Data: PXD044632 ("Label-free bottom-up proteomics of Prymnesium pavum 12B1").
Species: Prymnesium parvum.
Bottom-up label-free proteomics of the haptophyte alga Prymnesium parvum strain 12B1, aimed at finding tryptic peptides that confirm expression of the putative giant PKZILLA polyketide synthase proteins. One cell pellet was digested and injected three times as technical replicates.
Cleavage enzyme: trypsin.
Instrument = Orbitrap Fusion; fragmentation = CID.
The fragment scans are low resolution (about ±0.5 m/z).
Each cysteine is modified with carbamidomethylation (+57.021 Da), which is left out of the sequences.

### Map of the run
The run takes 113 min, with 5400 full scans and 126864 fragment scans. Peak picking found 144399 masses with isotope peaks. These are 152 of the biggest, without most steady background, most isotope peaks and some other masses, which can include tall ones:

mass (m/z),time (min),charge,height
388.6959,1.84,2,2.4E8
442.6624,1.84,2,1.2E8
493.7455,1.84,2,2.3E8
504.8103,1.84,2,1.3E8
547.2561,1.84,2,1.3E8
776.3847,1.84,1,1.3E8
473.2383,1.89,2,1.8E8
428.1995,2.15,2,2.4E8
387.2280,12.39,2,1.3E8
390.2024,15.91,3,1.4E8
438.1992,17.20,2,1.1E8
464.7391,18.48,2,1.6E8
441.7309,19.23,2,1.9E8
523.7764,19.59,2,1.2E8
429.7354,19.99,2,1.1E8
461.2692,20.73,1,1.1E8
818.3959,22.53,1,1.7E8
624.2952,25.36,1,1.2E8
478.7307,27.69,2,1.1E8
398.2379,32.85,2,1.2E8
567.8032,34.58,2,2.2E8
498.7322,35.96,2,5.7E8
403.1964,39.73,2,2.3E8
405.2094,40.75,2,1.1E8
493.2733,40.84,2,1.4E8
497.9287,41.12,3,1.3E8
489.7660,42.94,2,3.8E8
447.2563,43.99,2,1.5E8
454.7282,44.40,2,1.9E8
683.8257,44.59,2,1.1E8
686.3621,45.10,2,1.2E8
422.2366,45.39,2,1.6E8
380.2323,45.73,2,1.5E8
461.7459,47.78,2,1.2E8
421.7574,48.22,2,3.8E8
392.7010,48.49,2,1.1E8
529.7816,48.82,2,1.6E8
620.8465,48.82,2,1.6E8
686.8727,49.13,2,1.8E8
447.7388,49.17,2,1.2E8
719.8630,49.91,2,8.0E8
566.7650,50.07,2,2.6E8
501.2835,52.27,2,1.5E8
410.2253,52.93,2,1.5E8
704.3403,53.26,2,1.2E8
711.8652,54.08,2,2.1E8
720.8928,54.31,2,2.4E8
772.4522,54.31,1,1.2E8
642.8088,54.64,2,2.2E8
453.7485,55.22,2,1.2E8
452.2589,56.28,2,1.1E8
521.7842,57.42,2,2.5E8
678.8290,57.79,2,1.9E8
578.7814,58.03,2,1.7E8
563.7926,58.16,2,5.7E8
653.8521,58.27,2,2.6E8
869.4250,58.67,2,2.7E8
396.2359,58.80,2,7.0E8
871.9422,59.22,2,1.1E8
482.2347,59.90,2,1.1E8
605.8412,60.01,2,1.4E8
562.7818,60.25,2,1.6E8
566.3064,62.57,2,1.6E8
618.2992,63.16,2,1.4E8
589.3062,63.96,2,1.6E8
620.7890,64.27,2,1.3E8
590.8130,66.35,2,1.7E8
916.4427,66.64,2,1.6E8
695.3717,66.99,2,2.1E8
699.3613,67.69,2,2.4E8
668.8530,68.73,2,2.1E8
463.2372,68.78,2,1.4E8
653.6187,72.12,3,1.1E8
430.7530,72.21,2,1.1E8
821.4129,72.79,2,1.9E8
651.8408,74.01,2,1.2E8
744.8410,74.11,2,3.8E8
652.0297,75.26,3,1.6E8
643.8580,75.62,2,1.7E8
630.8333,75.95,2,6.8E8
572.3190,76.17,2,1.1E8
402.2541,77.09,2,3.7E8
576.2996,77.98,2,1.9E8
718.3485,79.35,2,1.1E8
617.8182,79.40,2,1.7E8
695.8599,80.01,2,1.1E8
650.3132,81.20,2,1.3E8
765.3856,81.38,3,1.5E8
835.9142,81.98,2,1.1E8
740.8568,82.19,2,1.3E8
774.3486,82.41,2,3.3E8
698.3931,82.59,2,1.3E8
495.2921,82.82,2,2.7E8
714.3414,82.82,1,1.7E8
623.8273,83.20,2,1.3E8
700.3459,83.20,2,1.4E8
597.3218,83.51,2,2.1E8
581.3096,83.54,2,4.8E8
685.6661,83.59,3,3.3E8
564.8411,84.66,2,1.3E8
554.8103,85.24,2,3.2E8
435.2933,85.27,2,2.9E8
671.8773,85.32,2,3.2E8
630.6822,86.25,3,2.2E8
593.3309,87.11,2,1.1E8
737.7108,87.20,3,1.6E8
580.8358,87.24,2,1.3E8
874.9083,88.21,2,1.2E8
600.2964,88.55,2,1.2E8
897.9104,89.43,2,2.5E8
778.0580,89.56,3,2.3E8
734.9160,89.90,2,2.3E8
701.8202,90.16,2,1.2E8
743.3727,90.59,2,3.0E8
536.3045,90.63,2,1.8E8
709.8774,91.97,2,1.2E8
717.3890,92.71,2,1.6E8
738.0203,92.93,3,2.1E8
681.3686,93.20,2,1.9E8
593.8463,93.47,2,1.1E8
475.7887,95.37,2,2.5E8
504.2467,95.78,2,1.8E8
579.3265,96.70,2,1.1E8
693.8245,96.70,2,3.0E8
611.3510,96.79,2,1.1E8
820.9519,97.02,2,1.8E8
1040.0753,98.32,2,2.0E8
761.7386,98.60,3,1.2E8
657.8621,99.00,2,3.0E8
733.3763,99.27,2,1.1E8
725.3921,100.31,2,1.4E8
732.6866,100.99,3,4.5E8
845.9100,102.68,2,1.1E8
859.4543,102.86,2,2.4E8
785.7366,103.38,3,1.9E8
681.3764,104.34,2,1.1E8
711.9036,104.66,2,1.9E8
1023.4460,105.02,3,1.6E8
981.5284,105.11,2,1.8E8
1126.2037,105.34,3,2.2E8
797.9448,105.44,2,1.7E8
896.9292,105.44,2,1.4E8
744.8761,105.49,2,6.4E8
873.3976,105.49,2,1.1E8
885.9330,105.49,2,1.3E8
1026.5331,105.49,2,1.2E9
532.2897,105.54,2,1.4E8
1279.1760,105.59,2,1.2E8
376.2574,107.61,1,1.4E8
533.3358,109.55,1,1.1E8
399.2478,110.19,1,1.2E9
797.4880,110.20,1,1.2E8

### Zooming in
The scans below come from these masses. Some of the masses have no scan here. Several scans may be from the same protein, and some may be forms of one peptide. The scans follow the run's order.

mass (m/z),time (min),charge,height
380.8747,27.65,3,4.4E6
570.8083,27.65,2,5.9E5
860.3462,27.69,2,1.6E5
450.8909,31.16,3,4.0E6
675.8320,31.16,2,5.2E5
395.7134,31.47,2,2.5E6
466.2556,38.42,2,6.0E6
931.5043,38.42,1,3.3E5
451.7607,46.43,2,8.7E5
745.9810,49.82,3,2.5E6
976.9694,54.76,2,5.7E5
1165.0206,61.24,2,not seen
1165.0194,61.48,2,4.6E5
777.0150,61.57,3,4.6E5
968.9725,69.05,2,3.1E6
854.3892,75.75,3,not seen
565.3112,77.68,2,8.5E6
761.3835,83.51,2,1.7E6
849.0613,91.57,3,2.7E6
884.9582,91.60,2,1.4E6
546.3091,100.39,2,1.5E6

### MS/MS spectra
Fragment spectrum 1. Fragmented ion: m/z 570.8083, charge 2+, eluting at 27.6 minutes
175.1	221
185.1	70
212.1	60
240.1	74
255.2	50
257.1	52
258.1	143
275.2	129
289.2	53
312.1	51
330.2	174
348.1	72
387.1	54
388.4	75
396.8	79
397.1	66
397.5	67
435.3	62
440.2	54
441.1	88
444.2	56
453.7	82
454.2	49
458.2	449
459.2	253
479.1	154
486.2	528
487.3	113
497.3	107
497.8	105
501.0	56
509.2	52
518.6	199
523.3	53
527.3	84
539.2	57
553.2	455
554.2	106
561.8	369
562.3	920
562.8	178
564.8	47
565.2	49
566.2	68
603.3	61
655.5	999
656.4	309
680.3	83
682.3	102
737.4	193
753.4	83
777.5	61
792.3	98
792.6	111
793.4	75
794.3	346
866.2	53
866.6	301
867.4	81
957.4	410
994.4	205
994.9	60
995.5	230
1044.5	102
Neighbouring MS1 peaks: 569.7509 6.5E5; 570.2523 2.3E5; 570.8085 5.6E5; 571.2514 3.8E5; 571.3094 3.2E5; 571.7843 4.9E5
Fragment ions:
- 275.2: y2
- 388.4: y3
- 655.5: y6
- 792.6: y7
- 396.8: y7++
- 453.7: y8++
- 497.3: y9++
- 486.2: b4
- 682.3: b6
- 753.4: b7
- 866.6: b8
- 994.4: b9
- 258.1: y2-NH3
- 565.2: b5-H2O
- 566.2: b5-NH3
- 458.2: a4
- 562.3: precursor-H2O++
- 487.3: b4 isotope
- 656.4: y6 isotope
- 867.4: b8 isotope
Best match: FSNHPVAIQK, almost certain
Protein: AP-1 complex subunit gamma (AB1Y20_000295, A0AB34K4Y2)

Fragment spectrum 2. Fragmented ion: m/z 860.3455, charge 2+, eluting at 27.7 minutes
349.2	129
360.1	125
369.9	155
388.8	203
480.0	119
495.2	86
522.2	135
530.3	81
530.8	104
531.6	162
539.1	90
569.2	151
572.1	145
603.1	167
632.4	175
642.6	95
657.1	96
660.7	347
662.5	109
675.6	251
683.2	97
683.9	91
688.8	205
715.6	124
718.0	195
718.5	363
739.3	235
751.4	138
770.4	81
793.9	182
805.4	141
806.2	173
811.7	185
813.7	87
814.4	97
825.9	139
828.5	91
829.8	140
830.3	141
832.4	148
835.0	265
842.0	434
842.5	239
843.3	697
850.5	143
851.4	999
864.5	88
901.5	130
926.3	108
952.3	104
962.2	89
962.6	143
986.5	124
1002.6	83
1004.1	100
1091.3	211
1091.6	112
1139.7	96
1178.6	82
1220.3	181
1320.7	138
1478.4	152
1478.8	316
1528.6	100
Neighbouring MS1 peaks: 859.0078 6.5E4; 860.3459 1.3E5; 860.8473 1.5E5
Fragment ions:
- 360.1: y3
- 603.1: y5
- 718.5: y6
- 962.2: y8
- 1091.3: y9
- 1220.3: y10
- 1478.8: y12
- 851.4: precursor-H2O++
Best match: QIEEEEDEDNENAR, almost certain
Protein: TAP42-like protein (AB1Y20_001255, A0AB34K7T7)

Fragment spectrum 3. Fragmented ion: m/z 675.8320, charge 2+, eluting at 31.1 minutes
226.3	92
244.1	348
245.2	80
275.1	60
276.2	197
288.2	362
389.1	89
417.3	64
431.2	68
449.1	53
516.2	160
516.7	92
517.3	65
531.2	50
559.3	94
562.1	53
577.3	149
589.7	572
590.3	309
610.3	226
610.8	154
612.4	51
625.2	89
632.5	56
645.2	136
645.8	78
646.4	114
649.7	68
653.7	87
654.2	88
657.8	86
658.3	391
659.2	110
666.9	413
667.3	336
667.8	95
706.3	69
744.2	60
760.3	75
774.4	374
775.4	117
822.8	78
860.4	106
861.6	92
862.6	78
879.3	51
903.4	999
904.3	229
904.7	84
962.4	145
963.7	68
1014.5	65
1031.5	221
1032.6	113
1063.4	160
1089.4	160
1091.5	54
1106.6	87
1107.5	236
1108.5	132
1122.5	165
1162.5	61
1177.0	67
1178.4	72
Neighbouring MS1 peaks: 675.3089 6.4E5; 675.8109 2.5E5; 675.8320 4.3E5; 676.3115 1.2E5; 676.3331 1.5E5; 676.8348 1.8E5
Fragment ions:
- 288.2: y2
- 417.3: y3
- 531.2: y4
- 645.2: y5
- 774.4: y6
- 903.4: y7
- 1031.5: y8
- 516.2: y8++
- 589.7: y9++
- 625.2: y10++
- 577.3: b5
- 706.3: b6
- 1063.4: b9
- 1014.5: y8-NH3
- 431.2: b4-NH3
- 559.3: b5-H2O
- 666.9: precursor-H2O++
- 775.4: y6 isotope
- 904.3: y7 isotope
- 1032.6: y8 isotope
Best match: TAFKEENNELR, almost certain
Protein: AP-1 complex subunit gamma (AB1Y20_000295, A0AB34K4Y2)

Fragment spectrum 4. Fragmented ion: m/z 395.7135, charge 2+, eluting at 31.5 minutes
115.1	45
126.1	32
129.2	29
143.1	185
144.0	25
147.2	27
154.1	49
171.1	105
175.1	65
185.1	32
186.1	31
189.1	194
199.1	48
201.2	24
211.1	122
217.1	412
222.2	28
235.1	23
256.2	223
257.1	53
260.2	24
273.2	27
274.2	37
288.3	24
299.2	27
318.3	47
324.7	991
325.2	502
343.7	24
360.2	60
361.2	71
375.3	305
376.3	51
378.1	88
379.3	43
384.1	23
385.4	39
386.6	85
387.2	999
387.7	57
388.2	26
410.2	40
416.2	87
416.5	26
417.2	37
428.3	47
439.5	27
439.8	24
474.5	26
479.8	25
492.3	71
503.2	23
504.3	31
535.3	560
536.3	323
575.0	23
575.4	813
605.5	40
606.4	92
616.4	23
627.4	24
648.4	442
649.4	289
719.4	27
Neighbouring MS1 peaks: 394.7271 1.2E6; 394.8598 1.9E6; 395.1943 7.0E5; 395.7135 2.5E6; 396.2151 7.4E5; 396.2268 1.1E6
Fragment ions:
- 175.1: y1
- 288.3: y2
- 375.3: y3
- 535.3: y4
- 648.4: y5
- 324.7: y5++
- 719.4: y6
- 143.1: b2
- 256.2: b3
- 416.2: b4
- 503.2: b5
- 616.4: b6
- 115.1: a2
- 386.6: precursor-H2O++
- 376.3: y3 isotope
Best match: AALCSIR, almost certain
Protein: AP-1 complex subunit gamma (AB1Y20_000295, A0AB34K4Y2)

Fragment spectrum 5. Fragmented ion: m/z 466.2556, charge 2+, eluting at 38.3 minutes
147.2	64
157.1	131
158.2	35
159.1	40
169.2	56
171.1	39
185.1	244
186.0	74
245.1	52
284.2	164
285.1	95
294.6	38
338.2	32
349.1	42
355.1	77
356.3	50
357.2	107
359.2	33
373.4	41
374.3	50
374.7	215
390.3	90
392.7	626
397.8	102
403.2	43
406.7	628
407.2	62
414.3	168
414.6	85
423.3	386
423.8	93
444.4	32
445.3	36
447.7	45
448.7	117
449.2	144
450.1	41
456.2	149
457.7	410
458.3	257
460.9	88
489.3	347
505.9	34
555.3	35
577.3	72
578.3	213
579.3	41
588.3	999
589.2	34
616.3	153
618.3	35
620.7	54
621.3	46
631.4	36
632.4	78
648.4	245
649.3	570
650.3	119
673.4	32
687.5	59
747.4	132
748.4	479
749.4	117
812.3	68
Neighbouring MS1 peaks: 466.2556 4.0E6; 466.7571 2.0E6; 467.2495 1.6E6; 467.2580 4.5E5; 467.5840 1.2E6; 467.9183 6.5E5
Fragment ions:
- 147.2: y1
- 349.1: y3
- 577.3: y5
- 648.4: y6
- 747.4: y7
- 185.1: b2
- 284.2: b3
- 355.1: b4
- 444.4: y4-H2O
- 445.3: y4-NH3
- 157.1: a2
- 457.7: precursor-H2O++
Best match: SPVADLTTK, almost certain
Protein: AP-1 complex subunit gamma (AB1Y20_000295, A0AB34K4Y2)

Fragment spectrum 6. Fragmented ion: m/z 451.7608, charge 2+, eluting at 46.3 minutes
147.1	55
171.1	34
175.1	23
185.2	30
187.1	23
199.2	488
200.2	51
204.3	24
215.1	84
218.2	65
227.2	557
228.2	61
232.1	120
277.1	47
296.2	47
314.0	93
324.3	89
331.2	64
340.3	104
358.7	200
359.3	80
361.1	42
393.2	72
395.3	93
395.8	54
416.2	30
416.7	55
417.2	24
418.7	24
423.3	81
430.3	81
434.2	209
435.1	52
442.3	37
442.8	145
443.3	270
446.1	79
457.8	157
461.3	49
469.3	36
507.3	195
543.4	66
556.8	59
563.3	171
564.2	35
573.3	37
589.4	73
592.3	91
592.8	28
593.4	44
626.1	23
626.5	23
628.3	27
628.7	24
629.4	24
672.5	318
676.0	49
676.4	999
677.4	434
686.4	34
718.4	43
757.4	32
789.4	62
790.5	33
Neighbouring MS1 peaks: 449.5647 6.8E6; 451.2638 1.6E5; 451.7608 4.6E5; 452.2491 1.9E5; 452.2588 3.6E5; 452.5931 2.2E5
Fragment ions:
- 147.1: y1
- 218.2: y2
- 434.2: y4
- 563.3: y5
- 676.4: y6
- 789.4: y7
- 395.3: y7++
- 227.2: b2
- 340.3: b3
- 469.3: b4
- 416.2: y4-H2O
- 199.2: a2
- 442.8: precursor-H2O++
- 435.1: y4 isotope
- 564.2: y5 isotope
- 677.4: y6 isotope
- 790.5: y7 isotope
Best match: LLLESEAK, highly likely
Protein: Glycolipid transfer protein domain-containing protein (AB1Y20_016312, A0AB34IEV3)

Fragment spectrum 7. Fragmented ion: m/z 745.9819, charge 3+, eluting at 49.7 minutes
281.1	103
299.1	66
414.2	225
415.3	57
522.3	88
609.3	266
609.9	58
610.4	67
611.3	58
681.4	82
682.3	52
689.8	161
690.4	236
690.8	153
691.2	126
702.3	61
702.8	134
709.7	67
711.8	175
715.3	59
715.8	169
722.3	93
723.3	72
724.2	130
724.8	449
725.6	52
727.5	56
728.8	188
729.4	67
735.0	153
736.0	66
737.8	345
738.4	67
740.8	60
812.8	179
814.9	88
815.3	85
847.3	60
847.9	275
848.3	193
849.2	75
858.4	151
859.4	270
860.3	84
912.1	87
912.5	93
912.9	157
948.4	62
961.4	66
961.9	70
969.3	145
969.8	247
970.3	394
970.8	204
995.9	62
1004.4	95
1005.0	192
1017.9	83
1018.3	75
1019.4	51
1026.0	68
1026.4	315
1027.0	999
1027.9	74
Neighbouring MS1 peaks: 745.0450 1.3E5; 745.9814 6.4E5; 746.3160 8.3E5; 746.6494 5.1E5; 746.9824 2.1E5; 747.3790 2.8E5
Fragment ions:
- 522.3: y4
- 722.3: y6
- 859.4: y7
- 847.3: y14++
- 912.1: y15++
- 969.8: y16++
- 1026.0: y17++
- 299.1: b3
- 414.2: b4
- 858.4: b8
- 281.1: b3-H2O
- 609.3: y5 or b11++
- 415.3: b4 isotope
- 860.3: y7 isotope
Best match: GKLDEAEDNMNCHLSNCTK, almost certain
Protein: Small nuclear ribonucleoprotein Sm D3 (AB1Y20_007072, A0AB34J2L5)

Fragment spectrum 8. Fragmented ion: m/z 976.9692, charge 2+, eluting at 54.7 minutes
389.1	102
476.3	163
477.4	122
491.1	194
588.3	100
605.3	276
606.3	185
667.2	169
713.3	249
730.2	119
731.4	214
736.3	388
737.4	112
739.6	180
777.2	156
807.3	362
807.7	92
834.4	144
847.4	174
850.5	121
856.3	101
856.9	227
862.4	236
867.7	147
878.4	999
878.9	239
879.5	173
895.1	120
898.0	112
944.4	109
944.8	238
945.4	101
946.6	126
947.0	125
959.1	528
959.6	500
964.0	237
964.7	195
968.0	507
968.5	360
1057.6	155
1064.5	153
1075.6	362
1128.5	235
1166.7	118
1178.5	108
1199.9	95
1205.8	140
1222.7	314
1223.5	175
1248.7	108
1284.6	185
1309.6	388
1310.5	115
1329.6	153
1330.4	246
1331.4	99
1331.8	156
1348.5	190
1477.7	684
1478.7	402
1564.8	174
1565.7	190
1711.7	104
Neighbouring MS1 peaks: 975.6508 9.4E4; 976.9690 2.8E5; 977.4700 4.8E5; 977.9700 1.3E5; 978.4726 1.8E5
Fragment ions:
- 605.3: y6
- 736.3: y7
- 807.3: y8
- 878.4: y9
- 1064.5: y11
- 1222.7: y13
- 1309.6: y14
- 1477.7: y16
- 739.6: y16++
- 1564.8: y17
- 1711.7: y18
- 856.3: y18++
- 389.1: b3
- 476.3: b4
- 731.4: b7
- 1075.6: b11
- 1348.5: b14
- 588.3: y6-NH3
- 713.3: b7-H2O
- 1128.5: b12-H2O
- 968.0: precursor-H2O++
- 737.4: y7 isotope
- 1223.5: y13 isotope
- 1310.5: y14 isotope
- 1478.7: y16 isotope
- 1565.7: y17 isotope
Best match: LQM(ox)SPASGTSVAAMNSGTVK, almost certain
Protein: AP-1 complex subunit gamma (AB1Y20_000295, A0AB34K4Y2)

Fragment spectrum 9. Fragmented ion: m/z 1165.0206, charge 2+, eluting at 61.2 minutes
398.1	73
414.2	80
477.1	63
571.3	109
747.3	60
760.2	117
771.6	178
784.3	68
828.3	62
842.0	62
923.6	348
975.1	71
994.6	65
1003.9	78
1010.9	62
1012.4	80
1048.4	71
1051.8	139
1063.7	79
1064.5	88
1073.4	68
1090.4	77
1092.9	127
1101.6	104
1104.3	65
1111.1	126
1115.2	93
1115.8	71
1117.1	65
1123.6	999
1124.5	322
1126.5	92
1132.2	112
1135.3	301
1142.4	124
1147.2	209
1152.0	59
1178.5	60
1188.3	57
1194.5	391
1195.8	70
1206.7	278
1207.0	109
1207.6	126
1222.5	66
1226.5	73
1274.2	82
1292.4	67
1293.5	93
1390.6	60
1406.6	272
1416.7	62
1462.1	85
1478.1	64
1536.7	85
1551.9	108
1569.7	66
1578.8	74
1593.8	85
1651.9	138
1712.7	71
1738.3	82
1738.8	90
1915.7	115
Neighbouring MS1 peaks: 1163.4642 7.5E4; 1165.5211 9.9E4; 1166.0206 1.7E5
Fragment ions:
- 414.2: y4
- 1123.6: y11
- 1194.5: y12
- 1651.9: y17
- 1738.8: y18
- 1064.5: b11
- 1135.3: b12
- 1206.7: b13
- 1390.6: b15
- 1915.7: b20
- 1536.7: y16-H2O
- 828.3: b9-H2O
- 1188.3: b13-H2O
- 747.3: a8
- 1178.5: a13
- 1124.5: y11 isotope
Best match: SDVSDSSPAM(ox)AAAPSPPPSM(ox)PAAR, highly likely
Protein: AP-1 complex subunit gamma (AB1Y20_000295, A0AB34K4Y2)

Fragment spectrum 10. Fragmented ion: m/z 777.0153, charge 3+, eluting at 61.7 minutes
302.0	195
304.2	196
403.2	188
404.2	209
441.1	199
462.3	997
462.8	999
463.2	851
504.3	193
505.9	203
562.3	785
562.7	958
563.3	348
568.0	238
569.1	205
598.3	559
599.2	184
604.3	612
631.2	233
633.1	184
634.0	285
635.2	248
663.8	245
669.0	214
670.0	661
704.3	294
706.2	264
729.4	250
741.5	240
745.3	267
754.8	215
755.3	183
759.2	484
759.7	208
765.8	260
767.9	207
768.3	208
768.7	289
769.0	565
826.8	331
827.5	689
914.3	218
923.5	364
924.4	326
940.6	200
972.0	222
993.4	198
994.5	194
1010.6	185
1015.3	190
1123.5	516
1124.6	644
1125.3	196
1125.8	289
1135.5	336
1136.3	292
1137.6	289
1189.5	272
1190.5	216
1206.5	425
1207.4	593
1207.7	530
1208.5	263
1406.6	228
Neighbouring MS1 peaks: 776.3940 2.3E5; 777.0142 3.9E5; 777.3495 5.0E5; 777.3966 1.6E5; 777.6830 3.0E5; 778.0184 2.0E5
Fragment ions:
- 729.4: y7
- 923.5: y9
- 462.3: y9++
- 1010.6: y10
- 505.9: y10++
- 1123.5: y11
- 562.3: y11++
- 669.0: y14++
- 826.8: y17++
- 504.3: b5
- 993.4: b10
- 1135.5: b12
- 1206.5: b13
- 1406.6: b15
- 1136.3: b12 isotope
Best match: SDVSDSSPAM(ox)AAAP(ox)SPPPSMPAAR, less likely; alternatively SDVSDSSP(ox)AMAAAP(ox)SPPPSMPAAR, less likely
Localization is not certain.
Protein: AP-1 complex subunit gamma (AB1Y20_000295, A0AB34K4Y2), if the peptide is right

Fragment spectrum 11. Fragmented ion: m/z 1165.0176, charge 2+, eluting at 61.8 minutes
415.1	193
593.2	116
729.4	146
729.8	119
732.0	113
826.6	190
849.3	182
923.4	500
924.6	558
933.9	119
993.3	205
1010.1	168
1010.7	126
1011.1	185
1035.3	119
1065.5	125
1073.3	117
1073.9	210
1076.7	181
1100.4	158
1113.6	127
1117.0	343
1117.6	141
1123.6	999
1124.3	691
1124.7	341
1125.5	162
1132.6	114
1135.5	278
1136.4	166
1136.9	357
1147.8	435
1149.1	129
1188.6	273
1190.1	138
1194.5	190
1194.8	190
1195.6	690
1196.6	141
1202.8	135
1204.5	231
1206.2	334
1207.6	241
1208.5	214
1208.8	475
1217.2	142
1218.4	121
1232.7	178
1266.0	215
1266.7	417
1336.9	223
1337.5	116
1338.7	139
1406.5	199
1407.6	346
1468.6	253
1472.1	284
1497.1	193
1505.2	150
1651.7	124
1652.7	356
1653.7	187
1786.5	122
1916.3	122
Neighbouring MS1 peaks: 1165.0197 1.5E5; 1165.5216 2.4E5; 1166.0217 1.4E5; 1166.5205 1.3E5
The same precursor as scan 9. Shared peaks include scan 9's b12, y11, y12 and y17.
Fragment ions:
- 1123.6: y11
- 1194.8: y12
- 1336.9: y14
- 1651.7: y17
- 826.6: y17++
- 993.3: b10
- 1135.5: b12
- 1188.6: b13-H2O
- 1136.4: b12 isotope
Best match: SDVSDSSPAM(ox)AAAPSPPPSM(ox)PAAR, about even; alternatively SDVSDSSPAM(ox)AAAP(ox)SPPPSMPAAR, less likely
Localization is not certain.
Protein: AP-1 complex subunit gamma (AB1Y20_000295, A0AB34K4Y2)

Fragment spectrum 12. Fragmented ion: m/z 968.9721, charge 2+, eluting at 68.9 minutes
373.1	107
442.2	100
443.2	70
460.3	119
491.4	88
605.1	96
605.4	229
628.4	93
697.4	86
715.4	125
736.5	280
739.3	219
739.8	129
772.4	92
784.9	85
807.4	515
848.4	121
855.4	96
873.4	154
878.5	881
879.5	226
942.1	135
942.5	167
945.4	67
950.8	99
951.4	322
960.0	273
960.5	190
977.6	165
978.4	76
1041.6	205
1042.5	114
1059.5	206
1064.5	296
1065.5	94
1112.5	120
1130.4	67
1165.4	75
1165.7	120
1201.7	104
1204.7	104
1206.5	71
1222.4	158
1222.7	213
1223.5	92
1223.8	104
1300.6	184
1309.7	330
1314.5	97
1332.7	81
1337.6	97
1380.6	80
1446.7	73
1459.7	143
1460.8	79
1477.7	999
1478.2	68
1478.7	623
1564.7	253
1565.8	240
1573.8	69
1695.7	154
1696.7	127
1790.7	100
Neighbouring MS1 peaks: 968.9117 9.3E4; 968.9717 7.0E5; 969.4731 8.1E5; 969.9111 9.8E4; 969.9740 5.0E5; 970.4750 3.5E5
Against scan 8, the neutral mass is about 15.99 Da lighter. The peaks in common include that scan's y8, y9, y11, y13, y14, y16, y16++ and y17. Moved by the same mass: scan 8's b3 to 373.1, b4 to 460.3, b7 to 715.4, b11 to 1059.5, b14 to 1332.7.
Fragment ions:
- 491.4: y5
- 605.4: y6
- 736.5: y7
- 807.4: y8
- 878.5: y9
- 977.6: y10
- 1064.5: y11
- 1165.7: y12
- 1222.7: y13
- 1309.7: y14
- 1380.6: y15
- 1477.7: y16
- 739.3: y16++
- 1564.7: y17
- 1695.7: y18
- 848.4: y18++
- 373.1: b3
- 460.3: b4
- 628.4: b6
- 715.4: b7
- 772.4: b8
- 873.4: b9
- 1059.5: b11
- 1130.4: b12
- 1201.7: b13
- 1332.7: b14
- 1446.7: b15
- 1790.7: b19
- 1204.7: y13-H2O
- 1459.7: y16-H2O
- 442.2: b4-H2O
- 697.4: b7-H2O
- 855.4: b9-H2O
- 942.5: b10-H2O
- 1041.6: b11-H2O
- 1112.5: b12-H2O
- 1573.8: b17-NH3
- 960.0: precursor-H2O++
- 879.5: y9 isotope
- 978.4: y10 isotope
- 1065.5: y11 isotope
- 1565.8: y17 isotope
- 1696.7: y18 isotope
Best match: LQMSPASGTSVAAMNSGTVK, almost certain
Protein: AP-1 complex subunit gamma (AB1Y20_000295, A0AB34K4Y2)

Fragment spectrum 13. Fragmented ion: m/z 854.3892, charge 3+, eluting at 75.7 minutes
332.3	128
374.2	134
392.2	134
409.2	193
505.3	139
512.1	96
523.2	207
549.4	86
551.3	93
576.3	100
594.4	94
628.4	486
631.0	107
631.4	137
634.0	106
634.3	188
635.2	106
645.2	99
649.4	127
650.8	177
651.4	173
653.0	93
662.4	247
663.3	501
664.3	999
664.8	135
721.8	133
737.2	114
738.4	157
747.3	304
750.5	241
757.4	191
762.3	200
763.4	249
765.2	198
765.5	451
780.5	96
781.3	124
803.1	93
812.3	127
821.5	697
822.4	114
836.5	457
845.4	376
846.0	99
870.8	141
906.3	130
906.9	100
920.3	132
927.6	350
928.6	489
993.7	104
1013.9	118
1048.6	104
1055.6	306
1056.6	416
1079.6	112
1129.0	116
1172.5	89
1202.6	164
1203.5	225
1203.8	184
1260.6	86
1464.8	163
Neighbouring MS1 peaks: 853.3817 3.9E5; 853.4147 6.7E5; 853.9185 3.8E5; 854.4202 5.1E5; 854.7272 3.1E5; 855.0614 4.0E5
Fragment ions:
- 649.4: y6
- 750.5: y7
- 920.3: y9
- 1048.6: y10
- 551.3: b10++
- 757.4: b14++
- 870.8: b16++
- 906.3: b17++
- 1013.9: b19++
- 1129.0: b21++
- 1172.5: b22++
- 1055.6: b20-H2O++
- 812.3: a8 or b15-H2O++
- 821.5: y8 or b15++
Best match: GHAETSEQM(ox)NDILAQVATNTESAK, highly likely
Protein: AP-1 complex subunit gamma (AB1Y20_000295, A0AB34K4Y2)

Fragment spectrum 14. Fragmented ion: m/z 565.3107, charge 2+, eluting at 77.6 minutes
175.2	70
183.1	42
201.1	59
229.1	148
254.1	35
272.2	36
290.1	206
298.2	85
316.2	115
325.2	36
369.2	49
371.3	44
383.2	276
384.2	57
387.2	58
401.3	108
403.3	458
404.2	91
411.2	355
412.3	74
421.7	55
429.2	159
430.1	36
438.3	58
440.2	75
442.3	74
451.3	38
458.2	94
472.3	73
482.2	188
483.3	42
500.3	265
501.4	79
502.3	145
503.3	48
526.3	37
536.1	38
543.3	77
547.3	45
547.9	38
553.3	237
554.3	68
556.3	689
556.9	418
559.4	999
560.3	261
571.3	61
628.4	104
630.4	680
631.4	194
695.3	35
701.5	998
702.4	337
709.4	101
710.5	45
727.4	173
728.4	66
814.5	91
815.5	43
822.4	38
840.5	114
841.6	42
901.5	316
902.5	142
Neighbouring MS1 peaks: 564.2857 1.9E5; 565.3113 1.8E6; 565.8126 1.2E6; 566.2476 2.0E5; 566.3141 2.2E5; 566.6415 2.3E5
Fragment ions:
- 175.2: y1
- 290.1: y2
- 403.3: y3
- 502.3: y4
- 559.4: y5
- 630.4: y6
- 701.5: y7
- 814.5: y8
- 901.5: y9
- 451.3: y9++
- 229.1: b2
- 316.2: b3
- 429.2: b4
- 500.3: b5
- 571.3: b6
- 628.4: b7
- 727.4: b8
- 840.5: b9
- 272.2: y2-H2O
- 298.2: b3-H2O
- 411.2: b4-H2O
- 482.2: b5-H2O
- 553.3: b6-H2O
- 709.4: b8-H2O
- 822.4: b9-H2O
- 201.1: a2
- 401.3: a4
- 472.3: a5
- 543.3: a6
- 556.3: precursor-H2O++
- 404.2: y3 isotope
- 430.1: b4 isotope
- 483.3: b5-H2O isotope
- 501.4: b5 isotope
- 503.3: y4 isotope
- 554.3: b6-H2O isotope
- 560.3: y5 isotope
- 631.4: y6 isotope
- 702.4: y7 isotope
- 710.5: b8-H2O isotope
- 728.4: b8 isotope
- 815.5: y8 isotope
- 841.6: b9 isotope
- 902.5: y9 isotope
Best match: LDSIAAGVLDR, almost certain
Protein: AP-1 complex subunit gamma (AB1Y20_000295, A0AB34K4Y2)

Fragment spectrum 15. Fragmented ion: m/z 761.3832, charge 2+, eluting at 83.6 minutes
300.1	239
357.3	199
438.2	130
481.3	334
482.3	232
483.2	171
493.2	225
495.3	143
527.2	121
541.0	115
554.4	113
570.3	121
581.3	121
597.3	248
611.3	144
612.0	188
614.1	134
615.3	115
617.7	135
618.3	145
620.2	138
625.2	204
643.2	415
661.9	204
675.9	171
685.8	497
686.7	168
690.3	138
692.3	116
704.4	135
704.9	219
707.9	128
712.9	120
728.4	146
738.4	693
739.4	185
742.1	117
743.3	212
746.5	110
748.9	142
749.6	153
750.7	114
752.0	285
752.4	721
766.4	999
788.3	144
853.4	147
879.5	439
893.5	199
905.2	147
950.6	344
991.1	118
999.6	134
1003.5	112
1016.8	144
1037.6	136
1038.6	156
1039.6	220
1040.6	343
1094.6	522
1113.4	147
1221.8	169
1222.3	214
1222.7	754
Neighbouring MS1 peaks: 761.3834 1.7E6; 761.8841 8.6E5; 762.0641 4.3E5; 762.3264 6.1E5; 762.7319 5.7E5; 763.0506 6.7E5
Fragment ions:
- 438.2: y4
- 495.3: y5
- 766.4: y8
- 879.5: y9
- 950.6: y10
- 1037.6: y11
- 1094.6: y12
- 1222.7: y14
- 612.0: y14++
- 704.9: y15++
- 300.1: b2
- 357.3: b3
- 643.2: b7
- 853.4: b9
- 554.4: b6-H2O
- 625.2: b7-H2O
- 738.4: b8-H2O
- 752.4: precursor-H2O++
- 739.4: b8-H2O isotope
Best match: IWGAGSALPSSGGFSK, almost certain
Protein: Glycolipid transfer protein domain-containing protein (AB1Y20_016312, A0AB34IEV3)

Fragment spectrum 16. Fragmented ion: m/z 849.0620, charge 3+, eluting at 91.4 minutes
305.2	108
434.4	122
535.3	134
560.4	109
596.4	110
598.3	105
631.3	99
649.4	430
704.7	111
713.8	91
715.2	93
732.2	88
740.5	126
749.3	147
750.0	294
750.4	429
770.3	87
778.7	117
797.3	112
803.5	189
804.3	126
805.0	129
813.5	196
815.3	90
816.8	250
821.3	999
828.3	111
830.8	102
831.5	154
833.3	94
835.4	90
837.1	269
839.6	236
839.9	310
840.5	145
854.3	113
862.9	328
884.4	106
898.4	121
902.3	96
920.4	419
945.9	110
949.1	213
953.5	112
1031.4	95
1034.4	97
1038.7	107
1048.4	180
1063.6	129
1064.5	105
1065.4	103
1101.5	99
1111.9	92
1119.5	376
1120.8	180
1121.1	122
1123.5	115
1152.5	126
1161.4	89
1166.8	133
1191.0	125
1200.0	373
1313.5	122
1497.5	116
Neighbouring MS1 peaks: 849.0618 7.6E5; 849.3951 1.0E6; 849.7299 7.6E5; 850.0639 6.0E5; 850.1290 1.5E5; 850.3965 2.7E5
Compared with scan 13, the neutral mass is about 15.98 Da lighter. The peaks in common include scan 13's y6, y7, y9 and y10. Moved by the same mass, divided by the ion's charge: scan 13's b14++ to 749.3, b16++ to 862.9, b17++ to 898.4, b21++ to 1121.1.
Fragment ions:
- 305.2: y3
- 434.4: y4
- 535.3: y5
- 649.4: y6
- 750.4: y7
- 821.3: y8
- 920.4: y9
- 1048.4: y10
- 1119.5: y11
- 560.4: y11++
- 1313.5: b12
- 713.8: b13++
- 1497.5: b14
- 749.3: b14++
- 813.5: b15++
- 862.9: b16++
- 898.4: b17++
- 949.1: b18++
- 1121.1: b21++
- 1200.0: b23++
- 631.3: y6-H2O
- 1031.4: y10-NH3
- 1101.5: y11-H2O
- 740.5: b14-H2O++
- 1191.0: b23-H2O++
Best match: GHAETSEQMNDILAQVATNTESAK, almost certain
Protein: AP-1 complex subunit gamma (AB1Y20_000295, A0AB34K4Y2)

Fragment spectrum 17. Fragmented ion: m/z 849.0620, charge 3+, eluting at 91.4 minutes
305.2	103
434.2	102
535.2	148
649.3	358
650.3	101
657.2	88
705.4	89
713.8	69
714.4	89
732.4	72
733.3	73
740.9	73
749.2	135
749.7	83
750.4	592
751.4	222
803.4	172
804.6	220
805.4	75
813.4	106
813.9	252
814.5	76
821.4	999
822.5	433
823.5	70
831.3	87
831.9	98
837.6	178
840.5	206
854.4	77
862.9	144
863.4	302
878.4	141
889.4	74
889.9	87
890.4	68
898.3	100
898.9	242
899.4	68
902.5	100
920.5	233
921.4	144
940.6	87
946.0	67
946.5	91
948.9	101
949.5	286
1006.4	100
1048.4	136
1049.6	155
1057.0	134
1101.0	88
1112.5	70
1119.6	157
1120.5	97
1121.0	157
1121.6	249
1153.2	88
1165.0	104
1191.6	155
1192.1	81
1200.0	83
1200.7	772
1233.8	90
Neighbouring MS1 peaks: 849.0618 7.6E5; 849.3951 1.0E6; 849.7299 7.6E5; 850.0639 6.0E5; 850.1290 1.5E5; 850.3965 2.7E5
Same precursor as scan 16 and at about the same time. Recurring here: that scan's y4, y5, y6, y7, y8, y9, y10 and y11.
Fragment ions:
- 305.2: y3
- 434.2: y4
- 535.2: y5
- 649.3: y6
- 750.4: y7
- 821.4: y8
- 920.5: y9
- 1048.4: y10
- 1119.6: y11
- 840.5: b8
- 657.2: b12++
- 713.8: b13++
- 749.2: b14++
- 813.9: b15++
- 862.9: b16++
- 898.3: b17++
- 948.9: b18++
- 1006.4: b19++
- 1057.0: b20++
- 1121.0: b21++
- 1165.0: b22++
- 1200.0: b23++
- 732.4: y7-H2O
- 733.3: y7-NH3
- 803.4: y8-H2O
- 902.5: y9-H2O
- 804.6: b15-H2O++
- 889.4: b17-H2O++
- 650.3: y6 isotope
- 751.4: y7 isotope
- 822.5: y8 isotope
- 921.4: y9 isotope
- 1120.5: y11 isotope
Best match: GHAETSEQMNDILAQVATNTESAK, almost certain
Protein: AP-1 complex subunit gamma (AB1Y20_000295, A0AB34K4Y2)

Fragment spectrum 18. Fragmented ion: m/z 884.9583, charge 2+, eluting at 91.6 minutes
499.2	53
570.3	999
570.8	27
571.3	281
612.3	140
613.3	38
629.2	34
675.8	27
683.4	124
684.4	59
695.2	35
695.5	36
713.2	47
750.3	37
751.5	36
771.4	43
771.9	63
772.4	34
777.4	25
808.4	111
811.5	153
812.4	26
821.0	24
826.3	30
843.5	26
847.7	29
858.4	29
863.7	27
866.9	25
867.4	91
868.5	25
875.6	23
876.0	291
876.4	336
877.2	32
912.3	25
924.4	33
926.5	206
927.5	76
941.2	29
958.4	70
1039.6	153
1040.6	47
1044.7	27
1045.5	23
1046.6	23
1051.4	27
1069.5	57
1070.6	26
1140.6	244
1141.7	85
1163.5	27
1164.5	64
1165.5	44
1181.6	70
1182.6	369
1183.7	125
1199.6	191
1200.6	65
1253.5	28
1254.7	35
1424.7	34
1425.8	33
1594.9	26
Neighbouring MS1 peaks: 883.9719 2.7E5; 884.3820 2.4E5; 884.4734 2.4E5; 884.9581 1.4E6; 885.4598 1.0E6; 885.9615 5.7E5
Fragment ions:
- 570.3: y5
- 683.4: y6
- 811.5: y7
- 926.5: y8
- 1039.6: y9
- 1140.6: y10
- 570.8: y10++
- 1424.7: y13
- 777.4: y14++
- 821.0: y15++
- 629.2: b6
- 843.5: b8
- 958.4: b9
- 1199.6: b11
- 1594.9: b15
- 499.2: b5-NH3
- 612.3: b6-NH3
- 713.2: b7-NH3
- 826.3: b8-NH3
- 1069.5: b10-NH3
- 1181.6: b11-H2O
- 1182.6: b11-NH3
- 876.4: precursor-H2O++
- 613.3: b6-NH3 isotope
- 812.4: y7 isotope
- 927.5: y8 isotope
- 1040.6: y9 isotope
- 1070.6: b10-NH3 isotope
- 1141.7: y10 isotope
- 1183.7: b11-NH3 isotope
- 1200.6: b11 isotope
- 1425.8: y13 isotope
Best match: QSEGNLTLDQIPNALR, almost certain
Protein: Uncharacterized protein (AB1Y20_019821, A0AB34JTF5)

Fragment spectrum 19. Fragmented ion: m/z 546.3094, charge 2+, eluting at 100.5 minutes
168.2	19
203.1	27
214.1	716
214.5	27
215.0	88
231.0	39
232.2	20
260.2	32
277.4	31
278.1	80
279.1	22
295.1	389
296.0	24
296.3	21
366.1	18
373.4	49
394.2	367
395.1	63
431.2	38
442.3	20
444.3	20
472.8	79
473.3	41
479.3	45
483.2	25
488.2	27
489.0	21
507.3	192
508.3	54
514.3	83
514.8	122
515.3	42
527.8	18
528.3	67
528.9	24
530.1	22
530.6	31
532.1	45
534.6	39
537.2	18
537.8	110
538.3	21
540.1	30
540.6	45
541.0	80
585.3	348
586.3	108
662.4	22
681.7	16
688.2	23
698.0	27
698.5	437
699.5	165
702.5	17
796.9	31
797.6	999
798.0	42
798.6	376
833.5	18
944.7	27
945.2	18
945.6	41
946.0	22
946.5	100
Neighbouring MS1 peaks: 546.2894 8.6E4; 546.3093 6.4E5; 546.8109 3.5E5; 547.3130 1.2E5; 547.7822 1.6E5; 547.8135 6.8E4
Fragment ions:
- 260.2: y2
- 373.4: y3
- 585.3: y5
- 698.5: y6
- 797.6: y7
- 944.7: y8
- 472.8: y8++
- 295.1: b2
- 394.2: b3
- 507.3: b4
- 945.6: b8
- 479.3: a4
- 395.1: b3 isotope
- 508.3: b4 isotope
- 699.5: y6 isotope
Best match: FM(ox)VLPDILK, almost certain
Protein: Small nuclear ribonucleoprotein Sm D3 (AB1Y20_007072, A0AB34J2L5)

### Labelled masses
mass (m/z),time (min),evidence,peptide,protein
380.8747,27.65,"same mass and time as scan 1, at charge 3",FSNHPVAIQK,AP-1 complex subunit gamma (A0AB34K4Y2)
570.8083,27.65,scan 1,FSNHPVAIQK,AP-1 complex subunit gamma (A0AB34K4Y2)
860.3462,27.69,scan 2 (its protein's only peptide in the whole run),QIEEEEDEDNENAR,TAP42-like protein (A0AB34K7T7) (rests on one peptide)
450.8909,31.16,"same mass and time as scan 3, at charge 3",TAFKEENNELR,AP-1 complex subunit gamma (A0AB34K4Y2)
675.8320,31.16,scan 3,TAFKEENNELR,AP-1 complex subunit gamma (A0AB34K4Y2)
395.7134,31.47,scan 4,AALCSIR,AP-1 complex subunit gamma (A0AB34K4Y2)
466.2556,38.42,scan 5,SPVADLTTK,AP-1 complex subunit gamma (A0AB34K4Y2)
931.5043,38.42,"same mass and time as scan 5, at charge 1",SPVADLTTK,AP-1 complex subunit gamma (A0AB34K4Y2)
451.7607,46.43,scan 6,LLLESEAK,Glycolipid transfer protein domain-containing protein (A0AB34IEV3)
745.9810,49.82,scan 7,GKLDEAEDNMNCHLSNCTK,Small nuclear ribonucleoprotein Sm D3 (A0AB34J2L5)
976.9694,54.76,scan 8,LQM(ox)SPASGTSVAAMNSGTVK,AP-1 complex subunit gamma (A0AB34K4Y2)
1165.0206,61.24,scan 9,SDVSDSSPAM(ox)AAAPSPPPSM(ox)PAAR,AP-1 complex subunit gamma (A0AB34K4Y2)
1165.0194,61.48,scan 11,SDVSDSSPAM(ox)AAAPSPPPSM(ox)PAAR (site uncertain),AP-1 complex subunit gamma (A0AB34K4Y2)
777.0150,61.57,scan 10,SDVSDSSPAM(ox)AAAP(ox)SPPPSMPAAR (only a guess),"AP-1 complex subunit gamma (A0AB34K4Y2), if the peptide is right"
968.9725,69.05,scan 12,LQMSPASGTSVAAMNSGTVK,AP-1 complex subunit gamma (A0AB34K4Y2)
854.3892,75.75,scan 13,GHAETSEQM(ox)NDILAQVATNTESAK,AP-1 complex subunit gamma (A0AB34K4Y2)
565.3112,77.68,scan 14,LDSIAAGVLDR,AP-1 complex subunit gamma (A0AB34K4Y2)
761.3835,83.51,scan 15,IWGAGSALPSSGGFSK,Glycolipid transfer protein domain-containing protein (A0AB34IEV3)
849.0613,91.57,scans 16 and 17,GHAETSEQMNDILAQVATNTESAK,AP-1 complex subunit gamma (A0AB34K4Y2)
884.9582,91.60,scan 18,QSEGNLTLDQIPNALR,Uncharacterized protein (A0AB34JTF5)
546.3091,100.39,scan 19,FM(ox)VLPDILK,Small nuclear ribonucleoprotein Sm D3 (A0AB34J2L5)

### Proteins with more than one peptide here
- Scans 1, 3, 4, 5, 8, 9, 11, 12, 13, 14, 16 and 17: 8 peptides of AP-1 complex subunit gamma (AB1Y20_000295, A0AB34K4Y2). These scans cover residues 34-44, 155-161, 257-280, 513-521, 535-544, 573-583, 603-626 and 761-780 of its 823 residues. Scan 10 may belong here too.
- Scans 6 and 15: 2 peptides of Glycolipid transfer protein domain-containing protein (AB1Y20_016312, A0AB34IEV3). These scans cover residues 17-32 and 109-116 of its 254 residues.
- Scans 7 and 19: 2 peptides of Small nuclear ribonucleoprotein Sm D3 (AB1Y20_007072, A0AB34J2L5). These scans cover residues 32-50 and 72-80 of its 136 residues.